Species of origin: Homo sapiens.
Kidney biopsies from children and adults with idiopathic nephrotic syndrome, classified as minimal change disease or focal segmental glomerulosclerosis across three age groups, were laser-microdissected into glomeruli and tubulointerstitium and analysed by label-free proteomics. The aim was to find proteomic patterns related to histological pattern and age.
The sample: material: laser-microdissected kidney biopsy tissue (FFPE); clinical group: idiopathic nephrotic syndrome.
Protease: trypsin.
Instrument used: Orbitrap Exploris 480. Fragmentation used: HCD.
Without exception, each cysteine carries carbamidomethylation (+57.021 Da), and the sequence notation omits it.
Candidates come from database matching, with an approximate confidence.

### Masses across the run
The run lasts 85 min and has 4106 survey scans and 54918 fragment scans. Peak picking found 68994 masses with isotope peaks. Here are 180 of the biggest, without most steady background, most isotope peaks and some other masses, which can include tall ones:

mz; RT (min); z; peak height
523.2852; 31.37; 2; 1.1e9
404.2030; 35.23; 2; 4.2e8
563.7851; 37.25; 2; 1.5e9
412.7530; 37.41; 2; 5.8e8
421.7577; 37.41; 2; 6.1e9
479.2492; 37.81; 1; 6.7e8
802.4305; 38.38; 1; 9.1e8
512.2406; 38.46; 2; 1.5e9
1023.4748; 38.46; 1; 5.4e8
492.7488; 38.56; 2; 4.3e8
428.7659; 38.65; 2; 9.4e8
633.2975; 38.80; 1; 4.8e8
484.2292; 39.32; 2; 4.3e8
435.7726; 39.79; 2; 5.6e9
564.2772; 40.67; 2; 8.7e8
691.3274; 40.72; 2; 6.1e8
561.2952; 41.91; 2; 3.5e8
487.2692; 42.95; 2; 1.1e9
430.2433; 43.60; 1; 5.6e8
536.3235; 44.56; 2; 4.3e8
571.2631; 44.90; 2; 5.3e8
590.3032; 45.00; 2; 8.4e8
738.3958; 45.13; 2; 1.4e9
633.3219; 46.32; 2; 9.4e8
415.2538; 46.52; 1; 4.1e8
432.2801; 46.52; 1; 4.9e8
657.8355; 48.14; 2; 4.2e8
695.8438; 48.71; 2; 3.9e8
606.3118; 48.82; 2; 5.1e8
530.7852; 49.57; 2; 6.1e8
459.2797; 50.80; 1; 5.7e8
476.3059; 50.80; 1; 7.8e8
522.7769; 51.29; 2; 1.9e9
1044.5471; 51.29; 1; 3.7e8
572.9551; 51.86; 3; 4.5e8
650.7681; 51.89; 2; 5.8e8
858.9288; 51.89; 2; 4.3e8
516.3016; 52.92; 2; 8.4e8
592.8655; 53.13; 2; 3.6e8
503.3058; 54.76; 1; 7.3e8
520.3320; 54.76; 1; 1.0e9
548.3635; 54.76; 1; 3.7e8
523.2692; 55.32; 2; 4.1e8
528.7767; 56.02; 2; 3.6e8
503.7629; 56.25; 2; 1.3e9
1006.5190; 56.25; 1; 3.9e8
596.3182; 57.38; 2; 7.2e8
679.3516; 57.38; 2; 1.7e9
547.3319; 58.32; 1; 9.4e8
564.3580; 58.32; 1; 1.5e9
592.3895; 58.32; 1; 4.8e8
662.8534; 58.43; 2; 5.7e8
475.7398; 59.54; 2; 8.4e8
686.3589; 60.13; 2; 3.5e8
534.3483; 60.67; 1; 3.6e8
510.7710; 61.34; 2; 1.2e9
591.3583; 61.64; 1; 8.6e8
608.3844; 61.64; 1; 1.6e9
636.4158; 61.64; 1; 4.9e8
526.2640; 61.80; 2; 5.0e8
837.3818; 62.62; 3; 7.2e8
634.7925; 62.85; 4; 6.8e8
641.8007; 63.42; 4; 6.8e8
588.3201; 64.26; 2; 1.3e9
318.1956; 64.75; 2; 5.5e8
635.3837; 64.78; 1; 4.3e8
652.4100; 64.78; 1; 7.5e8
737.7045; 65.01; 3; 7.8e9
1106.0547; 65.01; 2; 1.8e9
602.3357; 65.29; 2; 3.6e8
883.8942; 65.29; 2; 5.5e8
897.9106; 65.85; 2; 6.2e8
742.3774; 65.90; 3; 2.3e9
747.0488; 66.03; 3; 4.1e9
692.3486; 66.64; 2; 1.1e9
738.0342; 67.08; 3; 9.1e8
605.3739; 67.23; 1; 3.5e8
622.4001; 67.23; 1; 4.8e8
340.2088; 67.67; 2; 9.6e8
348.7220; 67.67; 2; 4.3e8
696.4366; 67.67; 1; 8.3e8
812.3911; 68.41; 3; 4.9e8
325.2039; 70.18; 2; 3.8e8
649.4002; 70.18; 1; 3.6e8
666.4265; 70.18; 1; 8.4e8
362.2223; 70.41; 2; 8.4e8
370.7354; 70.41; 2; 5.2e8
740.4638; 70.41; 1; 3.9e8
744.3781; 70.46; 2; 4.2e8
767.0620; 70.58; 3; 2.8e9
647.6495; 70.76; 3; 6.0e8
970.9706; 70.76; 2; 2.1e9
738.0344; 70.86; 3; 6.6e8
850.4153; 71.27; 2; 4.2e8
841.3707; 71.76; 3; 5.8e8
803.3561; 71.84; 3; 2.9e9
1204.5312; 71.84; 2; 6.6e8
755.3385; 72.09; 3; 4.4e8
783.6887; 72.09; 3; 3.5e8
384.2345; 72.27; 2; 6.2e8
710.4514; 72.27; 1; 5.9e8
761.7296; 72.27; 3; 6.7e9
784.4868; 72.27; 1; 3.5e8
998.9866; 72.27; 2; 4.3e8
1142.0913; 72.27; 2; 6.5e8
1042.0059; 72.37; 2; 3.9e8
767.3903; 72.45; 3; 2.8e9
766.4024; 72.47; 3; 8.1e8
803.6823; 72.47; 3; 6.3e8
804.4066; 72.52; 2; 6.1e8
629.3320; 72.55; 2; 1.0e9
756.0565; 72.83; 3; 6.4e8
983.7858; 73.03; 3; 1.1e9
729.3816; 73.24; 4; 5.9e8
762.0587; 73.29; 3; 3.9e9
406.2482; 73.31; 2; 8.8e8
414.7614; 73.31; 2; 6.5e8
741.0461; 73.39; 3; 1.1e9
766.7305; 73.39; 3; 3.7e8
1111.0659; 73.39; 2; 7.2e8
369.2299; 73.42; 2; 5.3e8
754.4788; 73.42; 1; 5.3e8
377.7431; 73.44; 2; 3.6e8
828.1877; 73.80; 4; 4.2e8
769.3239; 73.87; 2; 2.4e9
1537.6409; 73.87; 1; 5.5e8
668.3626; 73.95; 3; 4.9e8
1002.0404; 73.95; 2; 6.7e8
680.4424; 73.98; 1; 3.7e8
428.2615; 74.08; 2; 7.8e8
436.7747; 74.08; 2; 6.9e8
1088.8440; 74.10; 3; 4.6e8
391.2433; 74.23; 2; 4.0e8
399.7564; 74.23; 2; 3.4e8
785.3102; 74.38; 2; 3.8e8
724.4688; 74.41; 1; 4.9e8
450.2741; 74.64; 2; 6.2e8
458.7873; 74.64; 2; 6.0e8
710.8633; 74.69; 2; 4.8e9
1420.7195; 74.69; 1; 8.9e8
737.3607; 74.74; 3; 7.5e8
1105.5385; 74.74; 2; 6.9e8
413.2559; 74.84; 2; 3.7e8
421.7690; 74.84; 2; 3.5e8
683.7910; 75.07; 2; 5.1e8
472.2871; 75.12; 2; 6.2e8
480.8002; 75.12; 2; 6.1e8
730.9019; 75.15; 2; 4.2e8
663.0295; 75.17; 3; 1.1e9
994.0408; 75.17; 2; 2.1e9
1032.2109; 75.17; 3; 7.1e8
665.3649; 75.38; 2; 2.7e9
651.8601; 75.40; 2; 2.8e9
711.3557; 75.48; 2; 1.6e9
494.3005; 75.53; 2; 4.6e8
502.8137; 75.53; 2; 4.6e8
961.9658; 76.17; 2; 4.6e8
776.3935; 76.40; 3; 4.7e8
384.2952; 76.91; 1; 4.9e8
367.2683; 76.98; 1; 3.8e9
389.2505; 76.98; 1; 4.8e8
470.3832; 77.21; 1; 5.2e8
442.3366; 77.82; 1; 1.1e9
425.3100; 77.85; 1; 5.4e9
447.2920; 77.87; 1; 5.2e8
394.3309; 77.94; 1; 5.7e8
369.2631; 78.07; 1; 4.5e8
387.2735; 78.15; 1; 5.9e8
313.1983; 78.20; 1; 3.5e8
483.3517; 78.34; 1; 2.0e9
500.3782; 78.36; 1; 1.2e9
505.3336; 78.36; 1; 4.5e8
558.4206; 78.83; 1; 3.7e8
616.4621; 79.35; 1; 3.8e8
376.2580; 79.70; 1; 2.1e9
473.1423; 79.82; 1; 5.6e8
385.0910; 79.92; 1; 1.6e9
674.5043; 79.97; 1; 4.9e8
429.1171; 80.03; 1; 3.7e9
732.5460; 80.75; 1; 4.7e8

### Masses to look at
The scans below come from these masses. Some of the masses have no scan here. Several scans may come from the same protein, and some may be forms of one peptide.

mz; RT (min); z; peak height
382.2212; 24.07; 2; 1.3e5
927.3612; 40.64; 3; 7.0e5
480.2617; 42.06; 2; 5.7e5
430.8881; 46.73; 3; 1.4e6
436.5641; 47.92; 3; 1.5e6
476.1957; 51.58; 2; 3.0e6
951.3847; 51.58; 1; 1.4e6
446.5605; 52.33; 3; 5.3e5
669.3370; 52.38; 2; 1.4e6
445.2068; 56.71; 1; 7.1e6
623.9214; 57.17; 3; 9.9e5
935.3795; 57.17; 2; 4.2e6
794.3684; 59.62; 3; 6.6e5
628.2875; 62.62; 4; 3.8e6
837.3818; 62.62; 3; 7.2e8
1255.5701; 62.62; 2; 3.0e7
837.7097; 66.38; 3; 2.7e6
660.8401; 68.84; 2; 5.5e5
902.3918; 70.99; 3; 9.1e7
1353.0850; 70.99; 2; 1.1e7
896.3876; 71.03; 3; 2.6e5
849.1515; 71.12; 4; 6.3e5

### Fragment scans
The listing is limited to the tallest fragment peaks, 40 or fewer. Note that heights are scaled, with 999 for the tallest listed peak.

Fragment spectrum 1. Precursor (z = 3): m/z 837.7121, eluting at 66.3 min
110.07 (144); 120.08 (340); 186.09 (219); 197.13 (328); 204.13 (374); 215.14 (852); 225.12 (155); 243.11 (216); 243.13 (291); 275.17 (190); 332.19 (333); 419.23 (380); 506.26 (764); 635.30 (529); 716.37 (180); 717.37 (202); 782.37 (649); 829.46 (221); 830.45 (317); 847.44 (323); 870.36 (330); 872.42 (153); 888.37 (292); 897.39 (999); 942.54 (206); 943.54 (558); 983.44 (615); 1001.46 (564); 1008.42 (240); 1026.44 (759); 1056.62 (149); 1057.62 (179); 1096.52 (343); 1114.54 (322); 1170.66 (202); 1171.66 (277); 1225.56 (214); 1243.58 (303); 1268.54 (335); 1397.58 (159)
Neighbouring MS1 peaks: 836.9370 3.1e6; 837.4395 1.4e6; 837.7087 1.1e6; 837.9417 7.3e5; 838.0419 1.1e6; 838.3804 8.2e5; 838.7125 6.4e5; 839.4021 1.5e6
Match: EIETYHN[Deamidated]LLEGGQEDFESSGAGK
Conf.: 90%
Protein: Keratin, type I cytoskeletal 9 (KRT9, P35527) (or a close relative), a common contaminant
Fragment assignments:
mz,ion
110.07,Imm-H
120.08,Imm-F
186.09,internal GQ
204.13,y2
215.14,a2
225.12,b2-H2O
243.11,internal GGQ
243.13,b2
275.17,y3
332.19,y4
419.23,y5
506.26,y6
635.30,y7
782.37,y8
870.36,b7-H2O
888.37,b7
897.39,y9
983.44,b8-H2O
1001.46,b8
1008.42,y10-H2O
1026.44,y10
1114.54,b9
1225.56,b10-H2O
1243.58,b10
1268.54,y13
1397.58,y14

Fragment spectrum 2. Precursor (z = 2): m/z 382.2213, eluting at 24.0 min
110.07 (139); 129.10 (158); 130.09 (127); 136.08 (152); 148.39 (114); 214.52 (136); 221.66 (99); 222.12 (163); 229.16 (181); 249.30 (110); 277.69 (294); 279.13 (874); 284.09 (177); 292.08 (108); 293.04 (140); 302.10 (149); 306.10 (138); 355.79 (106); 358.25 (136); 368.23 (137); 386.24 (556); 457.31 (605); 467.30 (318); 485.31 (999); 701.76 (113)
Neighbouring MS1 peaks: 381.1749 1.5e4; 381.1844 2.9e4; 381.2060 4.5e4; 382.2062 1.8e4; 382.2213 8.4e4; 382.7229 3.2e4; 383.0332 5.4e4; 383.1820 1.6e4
Match: unidentified

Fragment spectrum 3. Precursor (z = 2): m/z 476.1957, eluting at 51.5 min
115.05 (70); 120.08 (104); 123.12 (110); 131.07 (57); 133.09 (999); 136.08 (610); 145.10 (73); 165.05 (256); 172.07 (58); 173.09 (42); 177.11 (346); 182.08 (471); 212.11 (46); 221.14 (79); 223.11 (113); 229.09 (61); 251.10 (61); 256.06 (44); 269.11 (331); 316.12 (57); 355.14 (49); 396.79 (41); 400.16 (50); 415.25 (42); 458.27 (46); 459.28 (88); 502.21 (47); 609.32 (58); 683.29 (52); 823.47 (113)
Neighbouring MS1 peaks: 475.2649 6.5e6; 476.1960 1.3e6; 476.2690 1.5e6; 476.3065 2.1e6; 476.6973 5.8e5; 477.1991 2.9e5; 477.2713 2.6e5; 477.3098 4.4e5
Match: GGGGSFGYSY
Conf.: 99%
Protein: Keratin, type I cytoskeletal 9 (KRT9, P35527) (or a close relative), a common contaminant
Fragment assignments:
mz,ion
115.05,b2
120.08,Imm-F
136.08,Imm-Y
172.07,b3
182.08,y1
229.09,b4
251.10,y2-H2O
269.11,y2
316.12,b5
502.21,b7-H2O

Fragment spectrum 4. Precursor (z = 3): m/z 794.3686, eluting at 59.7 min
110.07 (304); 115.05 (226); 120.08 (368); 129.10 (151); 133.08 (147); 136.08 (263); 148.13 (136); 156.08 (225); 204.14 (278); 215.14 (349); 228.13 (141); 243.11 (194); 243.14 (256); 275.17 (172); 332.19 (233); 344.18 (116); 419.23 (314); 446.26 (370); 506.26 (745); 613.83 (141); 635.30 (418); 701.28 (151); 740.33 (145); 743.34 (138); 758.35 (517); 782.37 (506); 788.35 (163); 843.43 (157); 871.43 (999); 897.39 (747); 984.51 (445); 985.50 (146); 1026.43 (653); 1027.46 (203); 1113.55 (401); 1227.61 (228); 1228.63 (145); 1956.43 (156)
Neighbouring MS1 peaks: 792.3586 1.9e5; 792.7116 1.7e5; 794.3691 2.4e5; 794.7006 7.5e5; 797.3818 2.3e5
Relative to scan 1, this peptide measures about 130.03 Da lighter. Shared peaks include that scan's y3, y4, y5, y6, y7, y8, y9 and y10. Moved by the same mass: scan 1's b7 to 758.35 (b6 here), b8 to 871.43 (b7 here), b9 to 984.51 (b8 here), b10 to 1113.55 (b9 here).
Match: IETYHNLLEGGQEDFESSGAGK
Conf.: 99%
Protein: Keratin, type I cytoskeletal 9 (KRT9, P35527) (or a close relative), a common contaminant
Fragment assignments:
mz,ion
110.07,Imm-H
115.05,internal GG
120.08,Imm-F
129.10,y1-H2O
136.08,Imm-Y
204.14,y2
215.14,a2
228.13,internal NL
243.11,internal GGQ
243.14,b2
275.17,y3
332.19,y4
344.18,b3
419.23,y5
506.26,y6
635.30,y7
740.33,b6-H2O
758.35,b6
782.37,y8
843.43,a7
871.43,b7
897.39,y9
984.51,b8
1026.43,y10
1113.55,b9
1227.61,b11

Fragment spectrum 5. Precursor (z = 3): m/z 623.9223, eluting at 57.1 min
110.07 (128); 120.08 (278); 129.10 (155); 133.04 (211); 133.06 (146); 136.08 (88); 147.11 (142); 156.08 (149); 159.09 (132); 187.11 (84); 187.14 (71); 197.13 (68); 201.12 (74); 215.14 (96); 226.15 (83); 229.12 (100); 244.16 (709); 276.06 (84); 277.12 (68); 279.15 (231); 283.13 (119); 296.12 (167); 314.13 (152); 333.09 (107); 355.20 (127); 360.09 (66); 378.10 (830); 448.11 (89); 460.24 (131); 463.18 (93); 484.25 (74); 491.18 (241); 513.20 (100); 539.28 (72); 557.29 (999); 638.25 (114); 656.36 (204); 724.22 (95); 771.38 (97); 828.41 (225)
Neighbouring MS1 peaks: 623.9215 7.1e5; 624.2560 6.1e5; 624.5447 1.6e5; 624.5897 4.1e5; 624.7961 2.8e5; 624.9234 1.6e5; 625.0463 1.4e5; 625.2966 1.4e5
Match: DDM[Oxidation]IFEDCGDVPSEPK
Conf.: 99%
Protein: Sodium/potassium-transporting ATPase subunit beta-1 (ATP1B1, P05026)
Fragment assignments:
mz,ion
120.08,Imm-F
129.10,y1-H2O
133.04,Imm-C(cam)
147.11,y1
187.11,y3++
197.13,internal VP
226.15,y2-H2O
244.16,y2
276.06,internal DC
277.12,internal FE
279.15,y5++
296.12,internal PSE-H2O
314.13,internal PSE
333.09,internal DCG
355.20,y3-H2O
360.09,b3-H2O
378.10,b3
448.11,internal DCGD
460.24,y4
463.18,a4
491.18,b4
539.28,y5-H2O
557.29,y5
638.25,b5
656.36,y6
771.38,y7
828.41,y8

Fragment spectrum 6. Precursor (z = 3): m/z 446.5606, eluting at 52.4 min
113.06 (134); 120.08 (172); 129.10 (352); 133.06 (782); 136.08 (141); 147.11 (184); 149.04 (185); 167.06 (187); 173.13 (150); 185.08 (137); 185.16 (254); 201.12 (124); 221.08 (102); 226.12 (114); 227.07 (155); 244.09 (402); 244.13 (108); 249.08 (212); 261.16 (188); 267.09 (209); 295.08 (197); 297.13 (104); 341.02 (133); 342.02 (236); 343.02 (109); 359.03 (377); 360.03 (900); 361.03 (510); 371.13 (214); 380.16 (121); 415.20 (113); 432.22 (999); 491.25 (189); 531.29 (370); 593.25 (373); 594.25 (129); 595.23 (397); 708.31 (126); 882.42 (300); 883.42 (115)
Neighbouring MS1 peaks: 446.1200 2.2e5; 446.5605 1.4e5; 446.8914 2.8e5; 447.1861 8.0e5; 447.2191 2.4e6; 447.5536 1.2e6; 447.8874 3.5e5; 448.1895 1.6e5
Match: DQIVDLTVGNNK + a sodium ion in place of a proton (+21.982 Da) (site open)
Conf.: 90%
Protein: Keratin, type I cytoskeletal 9 (KRT9, P35527) (or a close relative), a common contaminant
Fragment assignments:
mz,ion
129.10,y1-H2O
147.11,y1
227.07,b2-NH3
244.09,b2
244.13,y2-NH3
261.16,y2
415.20,y4-NH3
432.22,y4
491.25,y9++
531.29,y5
593.25,b5
882.42,y8

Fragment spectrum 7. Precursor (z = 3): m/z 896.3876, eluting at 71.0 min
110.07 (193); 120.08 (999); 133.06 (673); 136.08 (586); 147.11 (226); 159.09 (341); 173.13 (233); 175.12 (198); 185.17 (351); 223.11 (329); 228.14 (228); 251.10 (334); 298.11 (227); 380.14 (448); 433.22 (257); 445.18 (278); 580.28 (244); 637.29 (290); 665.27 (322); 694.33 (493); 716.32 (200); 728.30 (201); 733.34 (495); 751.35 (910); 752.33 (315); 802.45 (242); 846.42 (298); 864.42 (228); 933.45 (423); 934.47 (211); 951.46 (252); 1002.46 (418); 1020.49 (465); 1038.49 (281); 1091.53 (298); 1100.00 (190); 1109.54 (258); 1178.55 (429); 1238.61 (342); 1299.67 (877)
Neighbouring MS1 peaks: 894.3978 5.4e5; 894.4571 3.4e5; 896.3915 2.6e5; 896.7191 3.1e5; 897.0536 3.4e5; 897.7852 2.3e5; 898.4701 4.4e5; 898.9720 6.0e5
Match: GGGGSFGYSYGGGSGGGFSASS[Dehydrated]LGGGFGGGSR
Conf.: 20%
Next best: GGGGSFGYSYGGGSGGGFSAS[Dehydrated]SLGGGFGGGSR (prob. 10%)
Too few site-determining ions to place the modification firmly.
Protein: Keratin, type I cytoskeletal 9 (KRT9, P35527) (or a close relative), a common contaminant, if the peptide is right
Fragment assignments, assuming the first:
mz,ion
120.08,Imm-F
136.08,Imm-Y
175.12,y1
223.11,internal YS-CO
228.14,internal LGG
251.10,internal YS
298.11,b5-H2O
433.22,y5
445.18,b6-H2O
580.28,y6
665.27,b8-H2O
694.33,y8
733.34,y9-H2O
751.35,y9
846.42,y10-H2O
864.42,y10
933.45,y11
1002.46,y12-H2O
1020.49,y12
1091.53,y13
1178.55,y14

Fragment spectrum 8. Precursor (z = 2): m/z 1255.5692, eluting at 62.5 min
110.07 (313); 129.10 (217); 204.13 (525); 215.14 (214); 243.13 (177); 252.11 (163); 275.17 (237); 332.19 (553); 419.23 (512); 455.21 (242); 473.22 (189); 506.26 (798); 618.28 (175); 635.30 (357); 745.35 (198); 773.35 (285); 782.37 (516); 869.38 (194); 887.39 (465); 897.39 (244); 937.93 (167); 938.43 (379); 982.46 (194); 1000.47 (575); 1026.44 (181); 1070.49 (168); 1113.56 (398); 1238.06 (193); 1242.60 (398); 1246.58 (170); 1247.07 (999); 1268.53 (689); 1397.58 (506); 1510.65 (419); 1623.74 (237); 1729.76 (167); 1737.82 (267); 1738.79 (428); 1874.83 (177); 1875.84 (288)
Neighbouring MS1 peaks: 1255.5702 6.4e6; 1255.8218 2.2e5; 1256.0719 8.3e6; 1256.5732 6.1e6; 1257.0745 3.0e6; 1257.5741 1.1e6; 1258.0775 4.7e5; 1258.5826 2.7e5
Compared with scan 1, the neutral mass is about 0.99 Da lighter. The peaks in common include that scan's y5, y6, y7, y8, y9, y10, y13 and y14. Shifted by that mass: that scan's b7 to 887.39, b8 to 1000.47, b9 to 1113.56, b10 to 1242.60.
Match: EIETYHNLLEGGQEDFESSGAGK
Conf.: 99%
Protein: Keratin, type I cytoskeletal 9 (KRT9, P35527) (or a close relative), a common contaminant
Fragment assignments:
mz,ion
110.07,Imm-H
129.10,y1-H2O
204.13,y2
215.14,a2
243.13,b2
252.11,internal HN
275.17,y3
332.19,y4
419.23,y5
455.21,b4-H2O
473.22,b4
506.26,y6
618.28,b5-H2O
635.30,y7
745.35,a6
773.35,b6
782.37,y8
887.39,b7
897.39,y9
937.93,y18++
938.43,b16++
982.46,b8-H2O
1000.47,b8
1026.44,y10
1113.56,b9
1242.60,b10
1246.58,parent-H2O++
1247.07,parent-NH3++
1268.53,y13
1397.58,y14
1510.65,y15
1623.74,y16
1874.83,y18
1875.84,b16

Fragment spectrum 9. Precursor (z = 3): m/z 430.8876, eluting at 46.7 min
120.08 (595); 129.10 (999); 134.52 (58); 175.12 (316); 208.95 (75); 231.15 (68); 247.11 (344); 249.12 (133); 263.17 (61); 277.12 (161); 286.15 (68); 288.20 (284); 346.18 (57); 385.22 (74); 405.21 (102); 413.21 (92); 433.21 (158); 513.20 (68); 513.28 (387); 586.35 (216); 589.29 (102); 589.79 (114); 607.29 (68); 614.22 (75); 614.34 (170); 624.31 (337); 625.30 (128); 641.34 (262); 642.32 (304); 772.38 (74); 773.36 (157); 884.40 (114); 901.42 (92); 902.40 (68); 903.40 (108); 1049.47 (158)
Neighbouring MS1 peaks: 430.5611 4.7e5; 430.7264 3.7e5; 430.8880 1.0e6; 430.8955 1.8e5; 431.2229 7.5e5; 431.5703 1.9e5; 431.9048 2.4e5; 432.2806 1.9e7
Match: IKFEMEQN[Ammonia-loss]LR
Conf.: 60%
Next best: IKFEMEQ[Ammonia-loss]NLR (prob. 15%)
Too few site-determining ions to place the modification firmly.
Protein: Keratin, type I cytoskeletal 9 (KRT9, P35527) (or a close relative), a common contaminant, if the peptide is right
Fragment assignments, assuming the first:
mz,ion
120.08,Imm-F
175.12,y1
249.12,internal FE-CO
277.12,internal FE
288.20,y2
385.22,y3
405.21,internal KFE
513.28,y4
589.29,y9++
589.79,y9++ isotope
624.31,y5-H2O
625.30,y5-NH3
642.32,y5
773.36,y6
884.40,y7-H2O
902.40,y7
1049.47,y8

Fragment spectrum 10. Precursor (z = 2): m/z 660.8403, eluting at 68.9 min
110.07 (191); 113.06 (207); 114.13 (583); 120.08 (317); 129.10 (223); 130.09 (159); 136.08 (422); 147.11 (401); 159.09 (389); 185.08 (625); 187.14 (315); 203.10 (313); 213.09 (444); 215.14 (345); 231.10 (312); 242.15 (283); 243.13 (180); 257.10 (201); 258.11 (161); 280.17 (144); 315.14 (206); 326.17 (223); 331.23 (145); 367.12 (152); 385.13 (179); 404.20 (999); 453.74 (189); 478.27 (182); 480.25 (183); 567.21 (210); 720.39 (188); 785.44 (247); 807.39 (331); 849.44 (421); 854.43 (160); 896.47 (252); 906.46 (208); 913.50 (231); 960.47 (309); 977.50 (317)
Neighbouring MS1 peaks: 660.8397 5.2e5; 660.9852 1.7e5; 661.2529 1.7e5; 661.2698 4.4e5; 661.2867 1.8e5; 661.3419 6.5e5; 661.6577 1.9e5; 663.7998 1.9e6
Match: ETLQEELM[Oxidation]ALK
Conf.: 99%
Protein: Keratin, type I cytoskeletal 9 (KRT9, P35527) (or a close relative), a common contaminant
Fragment assignments:
mz,ion
129.10,y1-H2O
130.09,y1-NH3
147.11,y1
203.10,a2
213.09,b2-H2O
231.10,b2
326.17,b3-H2O
331.23,y3
478.27,y4
480.25,y8-H2O++
720.39,y6
785.44,y7-CH4SO
849.44,y7
913.50,y8-CH4SO
960.47,y8-NH3
977.50,y8

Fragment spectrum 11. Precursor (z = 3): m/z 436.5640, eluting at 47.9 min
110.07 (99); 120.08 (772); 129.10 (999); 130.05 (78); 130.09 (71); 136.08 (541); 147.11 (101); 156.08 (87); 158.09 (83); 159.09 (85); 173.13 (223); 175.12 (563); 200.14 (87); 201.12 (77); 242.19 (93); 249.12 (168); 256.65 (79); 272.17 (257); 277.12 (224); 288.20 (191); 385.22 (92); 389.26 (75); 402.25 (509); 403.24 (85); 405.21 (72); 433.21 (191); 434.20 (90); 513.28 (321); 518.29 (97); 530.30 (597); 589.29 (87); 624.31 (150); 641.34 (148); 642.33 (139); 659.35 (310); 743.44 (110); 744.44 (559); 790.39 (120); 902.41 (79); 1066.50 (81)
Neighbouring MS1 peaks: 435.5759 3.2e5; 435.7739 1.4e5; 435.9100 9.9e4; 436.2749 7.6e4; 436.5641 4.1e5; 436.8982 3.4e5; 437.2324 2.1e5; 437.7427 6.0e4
Match: IKFEMEQNLR
Conf.: 98%
Protein: Keratin, type I cytoskeletal 9 (KRT9, P35527) (or a close relative), a common contaminant
Fragment assignments:
mz,ion
120.08,Imm-F
158.09,y1-NH3
175.12,y1
242.19,b2
249.12,internal FE-CO
277.12,internal FE
288.20,y2
385.22,y3-NH3
389.26,b3
402.25,y3
405.21,internal KFE
513.28,y4-NH3
518.29,b4
530.30,y4
589.29,y9-NH3++
641.34,y5-H2O
642.33,y5-NH3
659.35,y5
790.39,y6
902.41,y7-NH3
1066.50,y8

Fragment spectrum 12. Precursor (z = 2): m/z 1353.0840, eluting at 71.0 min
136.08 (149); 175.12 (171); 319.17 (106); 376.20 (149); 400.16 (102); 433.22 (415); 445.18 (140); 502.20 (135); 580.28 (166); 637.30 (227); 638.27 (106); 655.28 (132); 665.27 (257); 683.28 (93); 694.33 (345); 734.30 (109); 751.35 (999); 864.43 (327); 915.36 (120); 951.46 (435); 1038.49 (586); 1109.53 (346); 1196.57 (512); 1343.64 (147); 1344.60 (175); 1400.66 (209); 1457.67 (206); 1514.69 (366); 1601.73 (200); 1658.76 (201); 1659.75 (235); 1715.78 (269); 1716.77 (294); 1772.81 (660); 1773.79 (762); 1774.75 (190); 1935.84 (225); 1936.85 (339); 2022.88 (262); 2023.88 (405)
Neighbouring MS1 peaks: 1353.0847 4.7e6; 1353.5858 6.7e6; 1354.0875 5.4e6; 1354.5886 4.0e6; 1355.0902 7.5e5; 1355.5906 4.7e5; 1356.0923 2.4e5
Match: GGGGSFGYSYGGGSGGGFSASSLGGGFGGGSR
Conf.: 99%
Protein: Keratin, type I cytoskeletal 9 (KRT9, P35527) (or a close relative), a common contaminant
Fragment assignments:
mz,ion
136.08,Imm-Y
175.12,y1
319.17,y3
376.20,y4
433.22,y5
445.18,b6-H2O
502.20,b7-H2O
580.28,y6
637.30,y7
655.28,a8
665.27,b8-H2O
683.28,b8
694.33,y8
751.35,y9
864.43,y10
915.36,b10-H2O
951.46,y11
1038.49,y12
1109.53,y13
1196.57,y14
1343.64,y15
1400.66,y16
1457.67,y17
1514.69,y18
1601.73,y19
1658.76,y20
1715.78,y21
1772.81,y22
1935.84,y23
1936.85,y23 isotope
2022.88,y24
2023.88,y24 isotope

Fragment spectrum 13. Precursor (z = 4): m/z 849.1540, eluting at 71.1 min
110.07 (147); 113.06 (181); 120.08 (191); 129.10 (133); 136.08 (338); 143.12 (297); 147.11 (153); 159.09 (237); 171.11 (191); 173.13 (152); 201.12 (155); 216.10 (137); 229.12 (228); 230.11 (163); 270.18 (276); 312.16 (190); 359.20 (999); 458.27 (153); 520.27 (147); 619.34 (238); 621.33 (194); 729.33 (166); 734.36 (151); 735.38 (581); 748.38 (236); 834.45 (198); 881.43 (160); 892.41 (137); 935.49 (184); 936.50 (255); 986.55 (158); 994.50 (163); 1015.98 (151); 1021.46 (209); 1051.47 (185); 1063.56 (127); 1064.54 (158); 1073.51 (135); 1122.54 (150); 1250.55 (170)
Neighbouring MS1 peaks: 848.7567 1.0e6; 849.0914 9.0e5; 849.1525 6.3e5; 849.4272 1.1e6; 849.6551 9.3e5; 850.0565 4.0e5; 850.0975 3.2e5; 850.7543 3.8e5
Match: KDIEN[Deamidated]QYETQITQIEHEVSSSGQEVQSSAK
Conf.: 55%
Next best: KDIENQ[Deamidated]YETQITQIEHEVSSSGQEVQSSAK (prob. 30%)
Too few site-determining ions to place the modification firmly.
Protein: Keratin, type I cytoskeletal 9 (KRT9, P35527) (or a close relative), a common contaminant
Fragment assignments, assuming the first:
mz,ion
110.07,Imm-H
129.10,y1-H2O
136.08,Imm-Y
147.11,y1
201.12,y2-NH3
520.27,y5
619.34,y6
729.33,b6
748.38,y7
892.41,b7
1015.98,y19++
1021.46,b8
1250.55,b10

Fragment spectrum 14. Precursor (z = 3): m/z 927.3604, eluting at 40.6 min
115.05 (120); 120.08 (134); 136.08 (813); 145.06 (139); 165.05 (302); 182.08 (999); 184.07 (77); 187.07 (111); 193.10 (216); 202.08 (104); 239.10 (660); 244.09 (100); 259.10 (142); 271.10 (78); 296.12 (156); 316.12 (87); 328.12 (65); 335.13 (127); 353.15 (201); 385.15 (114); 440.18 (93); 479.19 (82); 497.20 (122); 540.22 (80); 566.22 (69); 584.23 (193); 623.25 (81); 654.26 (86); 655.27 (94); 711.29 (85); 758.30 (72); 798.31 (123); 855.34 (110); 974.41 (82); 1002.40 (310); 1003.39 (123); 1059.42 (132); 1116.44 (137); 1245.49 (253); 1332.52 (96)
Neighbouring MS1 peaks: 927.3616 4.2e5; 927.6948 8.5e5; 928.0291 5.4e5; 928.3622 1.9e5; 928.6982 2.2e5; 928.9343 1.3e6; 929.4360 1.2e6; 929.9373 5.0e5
Match: GGSGGSHGGGSGFGGESGGSYGGGEEASGSGGGY
Conf.: 99%
Protein: Keratin, type I cytoskeletal 9 (KRT9, P35527) (or a close relative), a common contaminant
Fragment assignments:
mz,ion
115.05,b2
120.08,Imm-F
136.08,Imm-Y
145.06,internal GS
182.08,y1
184.07,b3-H2O
187.07,internal GE
202.08,b3
239.10,y2
244.09,internal GGE
259.10,b4
296.12,y3
316.12,b5
335.13,y4-H2O
353.15,y4
385.15,b6-H2O
440.18,y5
479.19,y6-H2O
497.20,y6
540.22,b7
566.22,y7-H2O
584.23,y7
623.25,b16++
654.26,b9
655.27,y8
711.29,b10
758.30,b20-H2O++
798.31,b11
855.34,b12
974.41,a13
1002.40,b13
1059.42,b14
1116.44,b15
1245.49,b16
1332.52,b17

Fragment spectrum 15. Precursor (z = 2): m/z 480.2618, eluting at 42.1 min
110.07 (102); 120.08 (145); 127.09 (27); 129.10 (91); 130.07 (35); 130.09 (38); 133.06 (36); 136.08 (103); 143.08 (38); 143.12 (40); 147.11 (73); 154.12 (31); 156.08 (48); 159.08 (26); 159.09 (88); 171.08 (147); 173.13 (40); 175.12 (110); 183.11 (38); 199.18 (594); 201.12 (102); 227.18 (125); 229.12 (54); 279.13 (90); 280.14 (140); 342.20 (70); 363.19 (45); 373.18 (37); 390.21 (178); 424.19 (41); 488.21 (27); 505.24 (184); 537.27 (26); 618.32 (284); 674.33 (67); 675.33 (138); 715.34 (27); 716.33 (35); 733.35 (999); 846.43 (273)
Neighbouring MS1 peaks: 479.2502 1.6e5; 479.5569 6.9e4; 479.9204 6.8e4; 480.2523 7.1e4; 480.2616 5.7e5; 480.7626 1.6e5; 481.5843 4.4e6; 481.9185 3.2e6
Match: LLDIDNTR
Conf.: 99%
Protein: Keratin, type I cytoskeletal 9 (KRT9, P35527) (or a close relative), a common contaminant
Fragment assignments:
mz,ion
175.12,y1
199.18,a2
201.12,internal LD-CO
227.18,b2
229.12,internal LD
342.20,b3
373.18,y3-NH3
390.21,y3
488.21,y4-NH3
505.24,y4
618.32,y5
715.34,y6-H2O
716.33,y6-NH3
733.35,y6
846.43,y7

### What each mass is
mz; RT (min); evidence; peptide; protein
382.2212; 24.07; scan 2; no label; -
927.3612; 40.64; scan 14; GGSGGSHGGGSGFGGESGGSYGGGEEASGSGGGY; KRT9 (or a close relative), a contaminant
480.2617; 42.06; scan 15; LLDIDNTR; KRT9 (or a close relative), a contaminant
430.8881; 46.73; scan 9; IKFEMEQN[Ammonia-loss]LR (uncertain); KRT9 (or a close relative), a contaminant, if the peptide is right
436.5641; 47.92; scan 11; IKFEMEQNLR; KRT9 (or a close relative), a contaminant
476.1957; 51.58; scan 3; GGGGSFGYSY; KRT9 (or a close relative), a contaminant
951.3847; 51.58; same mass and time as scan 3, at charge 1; GGGGSFGYSY; KRT9 (or a close relative), a contaminant
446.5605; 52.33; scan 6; DQIVDLTVGNNK and a sodium ion in place of a proton (+21.982 Da), position not fixed by the fragments; KRT9 (or a close relative), a contaminant
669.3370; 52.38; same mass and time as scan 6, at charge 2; DQIVDLTVGNNK with a sodium ion in place of a proton (+21.982 Da) (unlocalised); KRT9 (or a close relative), a contaminant
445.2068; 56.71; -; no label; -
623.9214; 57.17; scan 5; DDM[Oxidation]IFEDCGDVPSEPK; ATP1B1
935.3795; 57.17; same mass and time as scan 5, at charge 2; DDM[Oxidation]IFEDCGDVPSEPK; ATP1B1
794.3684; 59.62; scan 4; IETYHNLLEGGQEDFESSGAGK; KRT9 (or a close relative), a contaminant
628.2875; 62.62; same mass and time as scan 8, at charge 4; EIETYHNLLEGGQEDFESSGAGK; KRT9 (or a close relative), a contaminant
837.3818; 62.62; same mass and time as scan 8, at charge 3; EIETYHNLLEGGQEDFESSGAGK; KRT9 (or a close relative), a contaminant
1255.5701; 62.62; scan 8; EIETYHNLLEGGQEDFESSGAGK; KRT9 (or a close relative), a contaminant
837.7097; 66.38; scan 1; EIETYHN[Deamidated]LLEGGQEDFESSGAGK; KRT9 (or a close relative), a contaminant
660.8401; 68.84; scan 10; ETLQEELM[Oxidation]ALK; KRT9 (or a close relative), a contaminant
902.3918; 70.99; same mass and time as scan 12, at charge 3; GGGGSFGYSYGGGSGGGFSASSLGGGFGGGSR; KRT9 (or a close relative), a contaminant
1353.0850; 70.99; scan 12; GGGGSFGYSYGGGSGGGFSASSLGGGFGGGSR; KRT9 (or a close relative), a contaminant
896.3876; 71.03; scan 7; GGGGSFGYSYGGGSGGGFSASS[Dehydrated]LGGGFGGGSR (only a guess); KRT9 (or a close relative), a contaminant, if the peptide is right
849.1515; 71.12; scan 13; KDIEN[Deamidated]QYETQITQIEHEVSSSGQEVQSSAK (site uncertain); KRT9 (or a close relative), a contaminant

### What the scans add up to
- Scans 1, 3, 4, 6, 8, 10, 11, 12, 13, 14 and 15: 10 peptides of Keratin, type I cytoskeletal 9 (KRT9, P35527), a common contaminant. These scans cover residues 64-95, 213-224, 226-233, 241-250, 279-289, 339-368, 450-472 and 580-613 of its 623 residues. Scans 7 and 9 may belong here too.